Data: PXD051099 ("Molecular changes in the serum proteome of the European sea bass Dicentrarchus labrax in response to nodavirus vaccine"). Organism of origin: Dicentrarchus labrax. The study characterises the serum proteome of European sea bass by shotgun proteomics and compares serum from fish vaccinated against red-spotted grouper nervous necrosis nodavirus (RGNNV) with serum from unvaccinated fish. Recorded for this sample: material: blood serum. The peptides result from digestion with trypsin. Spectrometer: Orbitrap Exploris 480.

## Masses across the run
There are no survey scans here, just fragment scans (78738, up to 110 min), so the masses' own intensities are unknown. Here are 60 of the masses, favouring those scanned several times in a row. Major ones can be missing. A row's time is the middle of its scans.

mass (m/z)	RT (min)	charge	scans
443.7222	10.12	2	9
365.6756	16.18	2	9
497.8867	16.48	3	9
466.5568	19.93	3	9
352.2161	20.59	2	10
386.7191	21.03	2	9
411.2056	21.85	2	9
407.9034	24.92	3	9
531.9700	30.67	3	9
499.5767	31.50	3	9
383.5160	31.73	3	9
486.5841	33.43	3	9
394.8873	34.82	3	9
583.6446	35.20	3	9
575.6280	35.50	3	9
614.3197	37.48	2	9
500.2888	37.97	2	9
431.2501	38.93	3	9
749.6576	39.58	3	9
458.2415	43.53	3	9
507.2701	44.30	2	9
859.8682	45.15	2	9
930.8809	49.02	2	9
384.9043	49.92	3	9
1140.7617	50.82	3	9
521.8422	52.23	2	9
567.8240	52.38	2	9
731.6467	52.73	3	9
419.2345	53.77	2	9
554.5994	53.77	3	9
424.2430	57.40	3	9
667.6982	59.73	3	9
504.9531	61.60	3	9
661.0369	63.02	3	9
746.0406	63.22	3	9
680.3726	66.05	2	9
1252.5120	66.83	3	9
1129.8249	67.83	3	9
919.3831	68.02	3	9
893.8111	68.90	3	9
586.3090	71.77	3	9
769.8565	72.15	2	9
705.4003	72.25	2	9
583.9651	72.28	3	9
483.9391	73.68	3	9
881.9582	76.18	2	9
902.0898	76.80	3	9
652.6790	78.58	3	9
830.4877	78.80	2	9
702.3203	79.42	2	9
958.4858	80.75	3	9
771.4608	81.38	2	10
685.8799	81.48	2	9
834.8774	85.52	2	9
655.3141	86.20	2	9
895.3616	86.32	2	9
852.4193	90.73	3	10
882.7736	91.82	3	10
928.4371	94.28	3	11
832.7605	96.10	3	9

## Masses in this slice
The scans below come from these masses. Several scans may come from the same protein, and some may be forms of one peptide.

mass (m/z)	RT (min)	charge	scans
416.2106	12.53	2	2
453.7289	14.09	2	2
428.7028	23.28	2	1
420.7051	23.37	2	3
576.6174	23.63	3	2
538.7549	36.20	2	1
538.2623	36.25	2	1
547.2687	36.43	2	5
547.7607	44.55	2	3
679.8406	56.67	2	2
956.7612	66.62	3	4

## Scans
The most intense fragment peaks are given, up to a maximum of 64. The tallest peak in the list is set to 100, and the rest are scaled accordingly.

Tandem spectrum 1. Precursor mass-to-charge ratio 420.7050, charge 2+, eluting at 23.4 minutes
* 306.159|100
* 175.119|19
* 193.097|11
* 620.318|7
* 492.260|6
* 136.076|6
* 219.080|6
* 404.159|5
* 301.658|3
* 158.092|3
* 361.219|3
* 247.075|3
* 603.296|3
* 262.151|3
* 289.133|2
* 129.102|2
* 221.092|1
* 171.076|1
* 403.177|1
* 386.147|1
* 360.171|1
Annotation: y1 = 175.119 | a2 = 193.097 | y5 = 620.318 | y4 = 492.260 | Imm-Y = 136.076 | y5-H2O²⁺ = 301.658 | y1-NH3 = 158.092 | y3 = 361.219 | y5-NH3 = 603.296 | y2 = 262.151 | b2 = 221.092
Top candidate: GYQMVSR
Probability: 99%
From: Sushi domain-containing protein (A0A8C4NNZ1)

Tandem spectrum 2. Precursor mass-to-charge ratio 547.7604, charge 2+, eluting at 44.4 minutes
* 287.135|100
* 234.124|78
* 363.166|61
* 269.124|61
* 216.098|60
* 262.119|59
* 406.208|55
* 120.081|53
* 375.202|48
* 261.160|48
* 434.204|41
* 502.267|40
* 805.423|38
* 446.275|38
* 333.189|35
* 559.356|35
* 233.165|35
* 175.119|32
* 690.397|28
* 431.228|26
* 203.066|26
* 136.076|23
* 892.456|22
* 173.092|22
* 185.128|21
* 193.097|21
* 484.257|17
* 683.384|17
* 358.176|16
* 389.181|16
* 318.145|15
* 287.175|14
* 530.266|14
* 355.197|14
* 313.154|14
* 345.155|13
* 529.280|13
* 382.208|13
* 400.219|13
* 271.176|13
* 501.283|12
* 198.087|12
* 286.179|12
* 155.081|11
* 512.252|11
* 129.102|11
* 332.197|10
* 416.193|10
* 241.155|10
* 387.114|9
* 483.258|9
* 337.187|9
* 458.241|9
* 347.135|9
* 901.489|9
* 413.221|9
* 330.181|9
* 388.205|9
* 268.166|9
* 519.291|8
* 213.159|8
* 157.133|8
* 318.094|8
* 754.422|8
Annotation: y7 = 805.423 | y4 = 446.275 | y3 = 333.189 | y5 = 559.356 | y1 = 175.119 | y6 = 690.397 | b2 = 203.066 | y8 = 892.456 | y5-H2O²⁺ = 271.176 | b4-H2O = 387.114 | y6-NH3²⁺ = 337.187
Top candidate: SN(+0.98)SDMLIGTR
Probability: 98%
From: Sushi domain-containing protein (A0A8C4NNZ1)

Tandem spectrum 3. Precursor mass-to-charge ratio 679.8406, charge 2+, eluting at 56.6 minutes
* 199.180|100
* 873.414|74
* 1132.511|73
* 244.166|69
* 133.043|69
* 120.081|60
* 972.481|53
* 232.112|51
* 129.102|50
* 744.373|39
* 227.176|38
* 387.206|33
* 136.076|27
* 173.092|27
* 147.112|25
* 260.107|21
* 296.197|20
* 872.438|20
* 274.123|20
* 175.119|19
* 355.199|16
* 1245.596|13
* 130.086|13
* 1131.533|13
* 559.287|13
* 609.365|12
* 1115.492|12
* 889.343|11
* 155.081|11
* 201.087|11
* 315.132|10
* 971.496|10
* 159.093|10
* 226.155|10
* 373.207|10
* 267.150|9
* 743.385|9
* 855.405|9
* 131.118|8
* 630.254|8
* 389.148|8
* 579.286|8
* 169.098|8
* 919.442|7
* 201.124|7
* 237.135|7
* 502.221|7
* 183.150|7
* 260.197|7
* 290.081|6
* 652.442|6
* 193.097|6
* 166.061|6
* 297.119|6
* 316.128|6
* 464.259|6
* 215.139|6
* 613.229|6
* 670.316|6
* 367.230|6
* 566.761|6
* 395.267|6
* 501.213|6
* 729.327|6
Annotation: a2 = 199.180 | y7 = 873.414 | y9 = 1132.511 | y2 = 244.166 | Imm-C(cam) = 133.043 | y8 = 972.481 | C(+57.02)V-CO internal = 232.112 | y1-H2O = 129.102 | y6 = 744.373 | b2 = 227.176 | b3 = 387.206 | y1 = 147.112 | C(+57.02)V internal = 260.107 | LC(+57.02) internal = 274.123 | y3-H2O = 355.199 | y10 = 1245.596 | y1-NH3 = 130.086 | y4 = 559.287 | y9-NH3 = 1115.492 | EGQ internal = 315.132 | Imm-W = 159.093 | y2-H2O = 226.155 | y3 = 373.207 | y7-H2O = 855.405 | C(+57.02)VE internal = 389.148 | EGQ-H2O internal = 297.119 | WQ(+0.98) internal = 316.128 | y5-NH3 = 670.316 | y9²⁺ = 566.761 | EGQW internal = 501.213
Top candidate: ILC(+57.02)VEGQWQ(+0.98)PK
Probability: 99%
From: Sushi domain-containing protein (A0A8C4NNZ1)

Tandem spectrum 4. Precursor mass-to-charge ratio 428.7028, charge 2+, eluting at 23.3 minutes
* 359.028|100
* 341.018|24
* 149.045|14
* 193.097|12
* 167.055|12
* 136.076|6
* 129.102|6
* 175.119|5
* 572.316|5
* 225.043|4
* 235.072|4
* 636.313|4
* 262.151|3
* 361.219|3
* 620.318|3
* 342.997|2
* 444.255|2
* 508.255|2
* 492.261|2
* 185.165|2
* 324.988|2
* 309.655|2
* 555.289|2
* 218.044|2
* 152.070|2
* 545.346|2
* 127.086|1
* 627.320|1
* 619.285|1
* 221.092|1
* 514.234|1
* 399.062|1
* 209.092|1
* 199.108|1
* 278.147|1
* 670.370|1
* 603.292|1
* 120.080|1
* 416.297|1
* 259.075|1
Against scan 1, this peptide measures about 16.00 Da heavier. Recurring here: that scan's b2, y1, y2 and y3. Shifted by that mass: that scan's y4 to 508.255, y5 to 636.313.
Annotation: a2 = 193.097 | Imm-Y = 136.076 | y1 = 175.119 | y5-CH4SO = 572.316 | y5 = 636.313 | y2 = 262.151 | y3 = 361.219 | y4-CH4SO = 444.255 | y4 = 508.255 | y5-H2O²⁺ = 309.655 | y5-NH3 = 619.285 | b2 = 221.092
Top candidate: GYQM(+15.99)VSR
Probability: 99%
From: Sushi domain-containing protein (A0A8C4NNZ1)

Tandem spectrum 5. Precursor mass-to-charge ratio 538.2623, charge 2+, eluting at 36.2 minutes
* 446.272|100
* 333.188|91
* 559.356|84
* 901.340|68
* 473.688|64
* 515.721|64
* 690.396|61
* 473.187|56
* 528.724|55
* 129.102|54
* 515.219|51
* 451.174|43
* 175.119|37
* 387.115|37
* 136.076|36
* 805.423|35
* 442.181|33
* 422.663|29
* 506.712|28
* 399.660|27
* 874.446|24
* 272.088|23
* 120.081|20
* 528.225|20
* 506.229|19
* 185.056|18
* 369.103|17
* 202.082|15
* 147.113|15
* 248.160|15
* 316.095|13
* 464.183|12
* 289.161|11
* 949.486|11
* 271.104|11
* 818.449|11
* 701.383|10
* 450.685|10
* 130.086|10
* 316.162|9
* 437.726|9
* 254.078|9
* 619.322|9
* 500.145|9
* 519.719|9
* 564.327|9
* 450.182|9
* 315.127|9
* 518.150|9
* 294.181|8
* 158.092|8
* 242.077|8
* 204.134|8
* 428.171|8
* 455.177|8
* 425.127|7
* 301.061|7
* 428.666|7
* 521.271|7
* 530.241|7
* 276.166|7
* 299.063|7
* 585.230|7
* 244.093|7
Against scan 2, this peptide measures about 19.00 Da lighter. Recurring here: scan 2's y1, y3, y4, y5, y6 and y7.
Annotation: y4 = 446.272 | y3 = 333.188 | y5 = 559.356 | y6 = 690.396 | y1 = 175.119 | y7 = 805.423 | y8 = 874.446 | b2-NH3 = 185.056 | b4-NH3 = 369.103 | b2 = 202.082 | S(-18.01)DM internal = 316.095 | b3 = 271.104 | y3-NH3 = 316.162 | y8²⁺ = 437.726 | b3-NH3 = 254.078 | b5-NH3 = 500.145 | y1-NH3 = 158.092 | y2 = 276.166
Top candidate: SNS(-18.01)DMLIGTR
Probability: 85%
From: Sushi domain-containing protein (A0A8C4NNZ1)

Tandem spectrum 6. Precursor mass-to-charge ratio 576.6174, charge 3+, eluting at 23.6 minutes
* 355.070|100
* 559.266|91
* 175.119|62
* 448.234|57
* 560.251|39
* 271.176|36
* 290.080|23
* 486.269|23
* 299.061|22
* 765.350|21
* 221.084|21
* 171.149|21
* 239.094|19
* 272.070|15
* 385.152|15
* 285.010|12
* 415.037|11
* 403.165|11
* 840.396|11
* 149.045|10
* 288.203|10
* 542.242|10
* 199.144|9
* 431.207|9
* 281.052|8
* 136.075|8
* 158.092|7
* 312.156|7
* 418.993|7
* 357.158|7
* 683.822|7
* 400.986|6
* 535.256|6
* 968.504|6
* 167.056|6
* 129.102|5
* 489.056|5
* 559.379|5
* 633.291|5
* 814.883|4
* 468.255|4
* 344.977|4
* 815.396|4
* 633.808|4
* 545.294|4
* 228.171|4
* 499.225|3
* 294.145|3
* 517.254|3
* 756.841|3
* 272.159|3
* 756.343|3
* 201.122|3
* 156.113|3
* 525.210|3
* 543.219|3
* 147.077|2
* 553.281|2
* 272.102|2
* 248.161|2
Annotation: y1 = 175.119 | y12²⁺ = 765.350 | a2 = 171.149 | y7 = 840.396 | b2 = 199.144 | Imm-Y = 136.075 | y1-NH3 = 158.092 | y11²⁺ = 683.822 | y8 = 968.504 | y10²⁺ = 633.291 | y13²⁺ = 814.883 | y12-NH3²⁺ = 756.841 | y12-H2O²⁺ = 756.343 | y9²⁺ = 553.281
Top candidate: VVYTC(+57.02)HKGYQMVSR
Probability: 99%
From: Sushi domain-containing protein (A0A8C4NNZ1)

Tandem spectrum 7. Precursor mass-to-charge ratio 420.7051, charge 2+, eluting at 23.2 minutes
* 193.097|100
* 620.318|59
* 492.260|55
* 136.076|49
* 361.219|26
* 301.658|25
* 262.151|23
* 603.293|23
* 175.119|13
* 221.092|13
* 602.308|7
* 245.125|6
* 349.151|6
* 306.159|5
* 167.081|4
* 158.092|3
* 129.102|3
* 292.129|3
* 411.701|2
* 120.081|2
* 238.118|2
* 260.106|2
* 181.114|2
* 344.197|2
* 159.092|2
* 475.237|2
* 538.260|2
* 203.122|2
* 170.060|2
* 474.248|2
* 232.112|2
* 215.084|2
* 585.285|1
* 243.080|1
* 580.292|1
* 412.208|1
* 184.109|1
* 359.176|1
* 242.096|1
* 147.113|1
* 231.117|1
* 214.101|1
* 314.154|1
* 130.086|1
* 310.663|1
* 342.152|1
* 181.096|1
The same precursor as scan 1 and at about the same time. Recurring here: scan 1's b2, y1, y2, y3, y4 and y5.
Annotation: a2 = 193.097 | y5 = 620.318 | y4 = 492.260 | Imm-Y = 136.076 | y3 = 361.219 | y5-H2O²⁺ = 301.658 | y2 = 262.151 | y5-NH3 = 603.293 | y1 = 175.119 | b2 = 221.092 | y5-H2O = 602.308 | y2-NH3 = 245.125 | b3 = 349.151 | y1-NH3 = 158.092 | YQ internal = 292.129 | p-H2O²⁺ = 411.701 | y4-NH3²⁺ = 238.118 | QM internal = 260.106 | y3-NH3 = 344.197 | y4-NH3 = 475.237 | MV-CO internal = 203.122 | y4-H2O = 474.248 | QM-CO internal = 232.112 | QMV internal = 359.176 | MV internal = 231.117 | y5²⁺ = 310.663
Top candidate: GYQMVSR
Probability: 95%
From: Sushi domain-containing protein (A0A8C4NNZ1)

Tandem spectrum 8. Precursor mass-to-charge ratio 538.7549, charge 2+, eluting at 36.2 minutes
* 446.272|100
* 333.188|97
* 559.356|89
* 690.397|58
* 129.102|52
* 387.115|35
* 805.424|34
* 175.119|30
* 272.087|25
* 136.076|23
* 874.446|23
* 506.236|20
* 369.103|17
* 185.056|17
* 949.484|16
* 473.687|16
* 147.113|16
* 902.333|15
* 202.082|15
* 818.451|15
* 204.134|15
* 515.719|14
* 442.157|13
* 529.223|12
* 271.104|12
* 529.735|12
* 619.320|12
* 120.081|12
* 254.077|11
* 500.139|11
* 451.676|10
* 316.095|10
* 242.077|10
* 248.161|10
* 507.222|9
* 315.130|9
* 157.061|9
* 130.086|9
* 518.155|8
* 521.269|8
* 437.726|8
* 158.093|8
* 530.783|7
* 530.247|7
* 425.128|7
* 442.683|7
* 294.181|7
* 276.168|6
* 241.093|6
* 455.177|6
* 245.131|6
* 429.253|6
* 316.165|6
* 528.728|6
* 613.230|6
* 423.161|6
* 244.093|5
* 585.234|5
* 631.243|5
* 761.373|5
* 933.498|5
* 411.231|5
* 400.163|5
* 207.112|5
Against scan 5, the neutral mass is about 0.99 Da heavier. The peaks in common include that scan's y1, y2, y3, y4, y5, y6 and y7. Moved by the same mass: scan 5's b3 to 272.087.
Annotation: y4 = 446.272 | y3 = 333.188 | y5 = 559.356 | y6 = 690.397 | b4 = 387.115 | y7 = 805.424 | y1 = 175.119 | b3 = 272.087 | y8-H2O = 874.446 | b4-H2O = 369.103 | b2 = 185.056 | b3-H2O = 254.077 | b5-H2O = 500.139 | a2 = 157.061 | b5 = 518.155 | y8-H2O²⁺ = 437.726 | y1-NH3 = 158.093 | p-NH3²⁺ = 530.247 | y2 = 276.168 | ML internal = 245.131 | y3-NH3 = 316.165 | b6-H2O = 613.230 | a3 = 244.093 | b6 = 631.243
Top candidate: SN(-17.03)SDMLIGTR
Probability: 70%
From: Sushi domain-containing protein (A0A8C4NNZ1), if the peptide is right

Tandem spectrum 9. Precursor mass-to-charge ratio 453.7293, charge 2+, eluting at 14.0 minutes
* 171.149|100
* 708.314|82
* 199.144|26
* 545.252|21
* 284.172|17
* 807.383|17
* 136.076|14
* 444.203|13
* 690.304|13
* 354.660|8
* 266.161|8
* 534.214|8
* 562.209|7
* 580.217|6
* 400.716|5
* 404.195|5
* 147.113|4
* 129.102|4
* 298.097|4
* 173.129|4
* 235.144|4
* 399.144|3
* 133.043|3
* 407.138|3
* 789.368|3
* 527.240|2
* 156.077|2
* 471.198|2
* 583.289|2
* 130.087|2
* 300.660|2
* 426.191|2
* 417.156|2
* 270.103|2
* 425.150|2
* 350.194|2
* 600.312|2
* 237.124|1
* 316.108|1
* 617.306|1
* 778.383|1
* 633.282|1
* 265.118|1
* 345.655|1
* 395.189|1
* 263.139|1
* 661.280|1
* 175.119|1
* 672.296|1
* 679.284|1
Compared with scan 6, the neutral mass is about 821.39 Da lighter. Recurring here: scan 6's b2. Shifted by that mass, divided by the ion's charge: that scan's y8 to 147.113 (y1 here), y12²⁺ to 354.660 (y5²⁺ here), y13²⁺ to 404.195 (y6²⁺ here).
Annotation: a2 = 171.149 | y5 = 708.314 | b2 = 199.144 | y4 = 545.252 | y2 = 284.172 | y6 = 807.383 | Imm-Y = 136.076 | y3 = 444.203 | y5-H2O = 690.304 | y5²⁺ = 354.660 | y2-H2O = 266.161 | YTC(+57.02)H internal = 562.209 | y6²⁺ = 404.195 | y1 = 147.113 | y1-H2O = 129.102 | C(+57.02)H internal = 298.097 | VY-CO internal = 235.144 | TC(+57.02)H internal = 399.144 | Imm-C(cam) = 133.043 | YTC(+57.02)-H2O internal = 407.138 | y6-H2O = 789.368 | y4-H2O = 527.240 | y1-NH3 = 130.087 | y3-H2O = 426.191 | C(+57.02)H-CO internal = 270.103 | YTC(+57.02) internal = 425.150 | YT-CO internal = 237.124 | YT internal = 265.118 | y5-H2O²⁺ = 345.655 | y6-H2O²⁺ = 395.189 | VY internal = 263.139
Top candidate: VVYTC(+57.02)HK
Probability: 99%
From: Sushi domain-containing protein (A0A8C4NNZ1)

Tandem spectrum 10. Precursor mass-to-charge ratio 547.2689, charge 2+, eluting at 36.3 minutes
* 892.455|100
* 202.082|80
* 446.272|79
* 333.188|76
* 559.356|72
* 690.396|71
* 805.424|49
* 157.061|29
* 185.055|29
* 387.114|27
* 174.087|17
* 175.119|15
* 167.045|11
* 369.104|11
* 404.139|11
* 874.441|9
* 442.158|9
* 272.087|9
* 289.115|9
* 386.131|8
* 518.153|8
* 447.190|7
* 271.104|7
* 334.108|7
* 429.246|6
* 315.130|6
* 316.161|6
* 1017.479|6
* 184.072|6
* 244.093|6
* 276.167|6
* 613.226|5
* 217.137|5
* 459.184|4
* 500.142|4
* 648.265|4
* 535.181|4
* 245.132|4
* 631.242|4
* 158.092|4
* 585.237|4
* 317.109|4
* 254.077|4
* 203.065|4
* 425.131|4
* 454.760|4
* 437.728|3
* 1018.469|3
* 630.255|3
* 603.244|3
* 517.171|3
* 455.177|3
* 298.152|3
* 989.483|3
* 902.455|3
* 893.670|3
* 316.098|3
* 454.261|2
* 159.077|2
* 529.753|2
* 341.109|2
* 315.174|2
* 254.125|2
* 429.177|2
Relative to scan 2, this peptide measures about 0.98 Da lighter. Shared peaks include that scan's y1, y3, y4, y5, y6, y7 and y8. Shifted by that mass: that scan's b2 to 202.082.
Annotation: y8 = 892.455 | b2 = 202.082 | y4 = 446.272 | y3 = 333.188 | y5 = 559.356 | y6 = 690.396 | y7 = 805.424 | b2-NH3 = 185.055 | b4-NH3 = 387.114 | a2 = 174.087 | y1 = 175.119 | b4 = 404.139 | y8-H2O = 874.441 | b3-NH3 = 272.087 | b3 = 289.115 | b4-H2O = 386.131 | b5-NH3 = 518.153 | SDML internal = 447.190 | b3-H2O = 271.104 | SDM internal = 334.108 | y4-NH3 = 429.246 | y3-NH3 = 316.161 | b2-H2O = 184.072 | y2 = 276.167 | ML-CO internal = 217.137 | b6 = 648.265 | b5 = 535.181 | ML internal = 245.132 | b6-NH3 = 631.242 | y1-NH3 = 158.092 | NSD internal = 317.109 | SD internal = 203.065 | y8-H2O²⁺ = 437.728 | b6-H2O = 630.255 | b5-H2O = 517.171 | SDM-H2O internal = 316.098 | GT internal = 159.077 | y3-H2O = 315.174
Top candidate: SNSDMLIGTR
Probability: 99%
From: Sushi domain-containing protein (A0A8C4NNZ1)

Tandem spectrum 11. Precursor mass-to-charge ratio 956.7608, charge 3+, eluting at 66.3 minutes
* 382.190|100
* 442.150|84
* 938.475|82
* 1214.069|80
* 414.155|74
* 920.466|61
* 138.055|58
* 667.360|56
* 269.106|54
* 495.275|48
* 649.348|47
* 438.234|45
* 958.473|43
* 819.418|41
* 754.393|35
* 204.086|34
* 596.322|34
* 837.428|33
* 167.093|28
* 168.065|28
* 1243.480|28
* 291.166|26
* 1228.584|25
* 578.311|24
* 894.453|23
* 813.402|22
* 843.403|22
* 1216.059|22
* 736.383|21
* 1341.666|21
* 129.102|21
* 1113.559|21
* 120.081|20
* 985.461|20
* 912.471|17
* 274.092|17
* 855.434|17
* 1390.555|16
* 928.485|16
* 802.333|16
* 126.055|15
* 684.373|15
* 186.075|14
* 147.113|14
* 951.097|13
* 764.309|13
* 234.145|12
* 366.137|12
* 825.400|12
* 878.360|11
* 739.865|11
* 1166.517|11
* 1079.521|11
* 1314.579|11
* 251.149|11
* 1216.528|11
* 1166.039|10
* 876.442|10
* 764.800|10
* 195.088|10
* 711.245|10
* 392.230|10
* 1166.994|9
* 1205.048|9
Annotation: b4 = 442.150 | y22²⁺ = 1214.069 | a4 = 414.155 | y4 = 438.234 | b12 = 1243.480 | y3 = 291.166 | y11 = 1228.584 | y14²⁺ = 813.402 | y12 = 1341.666 | y1-H2O = 129.102 | y10 = 1113.559 | Imm-F = 120.081 | y9 = 985.461 | b13 = 1390.555 | y6 = 684.373 | y1 = 147.113 | b14²⁺ = 764.309 | y2 = 234.145 | b16²⁺ = 878.360 | y13²⁺ = 739.865 | y19²⁺ = 1079.521 | b7 = 711.245 | y22-H2O²⁺ = 1205.048
Top candidate: SC(+57.02)GHPGDAQFADFHLDKGEDFVFGSK
Probability: 99%
From: Sushi domain-containing protein (A0A8C4NNZ1)

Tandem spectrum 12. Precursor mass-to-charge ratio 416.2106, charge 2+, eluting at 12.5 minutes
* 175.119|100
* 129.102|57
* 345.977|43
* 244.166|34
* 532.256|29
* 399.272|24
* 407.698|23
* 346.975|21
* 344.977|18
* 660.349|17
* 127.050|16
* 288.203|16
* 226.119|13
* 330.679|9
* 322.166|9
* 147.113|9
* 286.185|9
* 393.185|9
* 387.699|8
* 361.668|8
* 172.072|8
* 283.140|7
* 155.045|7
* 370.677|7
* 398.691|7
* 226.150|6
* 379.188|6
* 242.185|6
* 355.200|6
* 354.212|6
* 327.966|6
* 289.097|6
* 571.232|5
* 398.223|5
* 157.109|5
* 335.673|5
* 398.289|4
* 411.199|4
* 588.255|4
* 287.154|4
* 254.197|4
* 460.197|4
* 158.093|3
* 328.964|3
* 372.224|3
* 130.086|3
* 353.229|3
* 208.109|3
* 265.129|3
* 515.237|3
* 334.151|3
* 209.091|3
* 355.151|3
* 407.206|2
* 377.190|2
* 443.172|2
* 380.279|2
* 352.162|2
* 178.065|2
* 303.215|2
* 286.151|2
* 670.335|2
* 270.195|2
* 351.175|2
Annotation: y1-H2O = 129.102 | y2 = 244.166 | y4 = 532.256 | p-NH3²⁺ = 407.698 | y5 = 660.349 | y5²⁺ = 330.679 | y5-NH3²⁺ = 322.166 | y1 = 147.113 | y6²⁺ = 387.699 | b2 = 172.072 | b3-NH3 = 283.140 | b2-NH3 = 155.045 | y6-NH3²⁺ = 379.188 | y3-NH3 = 355.200 | y3-H2O = 354.212 | b5-NH3 = 571.232 | b5 = 588.255 | b4 = 460.197 | y3 = 372.224 | y1-NH3 = 130.086 | b6-H2O²⁺ = 334.151 | p-H2O²⁺ = 407.206 | b4-NH3 = 443.172
Top candidate: GNKC(+57.02)QPK
Probability: 99%
From: Sushi domain-containing protein (A0A8C4NNZ1)

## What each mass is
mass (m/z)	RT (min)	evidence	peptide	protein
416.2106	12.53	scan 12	GNKC(+57.02)QPK	Sushi domain-containing protein (A0A8C4NNZ1)
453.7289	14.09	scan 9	VVYTC(+57.02)HK	Sushi domain-containing protein (A0A8C4NNZ1)
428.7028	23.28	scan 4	GYQM(+15.99)VSR	Sushi domain-containing protein (A0A8C4NNZ1)
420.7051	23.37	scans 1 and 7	GYQMVSR	Sushi domain-containing protein (A0A8C4NNZ1)
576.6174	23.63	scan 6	VVYTC(+57.02)HKGYQMVSR	Sushi domain-containing protein (A0A8C4NNZ1)
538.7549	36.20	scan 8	SN(-17.03)SDMLIGTR (uncertain)	Sushi domain-containing protein (A0A8C4NNZ1), if the peptide is right
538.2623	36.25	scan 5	SNS(-18.01)DMLIGTR	Sushi domain-containing protein (A0A8C4NNZ1)
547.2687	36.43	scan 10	SNSDMLIGTR	Sushi domain-containing protein (A0A8C4NNZ1)
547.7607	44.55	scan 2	SN(+0.98)SDMLIGTR	Sushi domain-containing protein (A0A8C4NNZ1)
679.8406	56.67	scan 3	ILC(+57.02)VEGQWQ(+0.98)PK	Sushi domain-containing protein (A0A8C4NNZ1)
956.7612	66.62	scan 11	SC(+57.02)GHPGDAQFADFHLDKGEDFVFGSK	Sushi domain-containing protein (A0A8C4NNZ1)

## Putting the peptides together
- Scans 1, 2, 3, 4, 5, 6, 7, 9, 10, 11 and 12: 7 peptides of Sushi domain-containing protein (A0A8C4NNZ1). These scans cover residues 69-126 and 179-188 of its 1129 residues. Scan 8 may belong here too.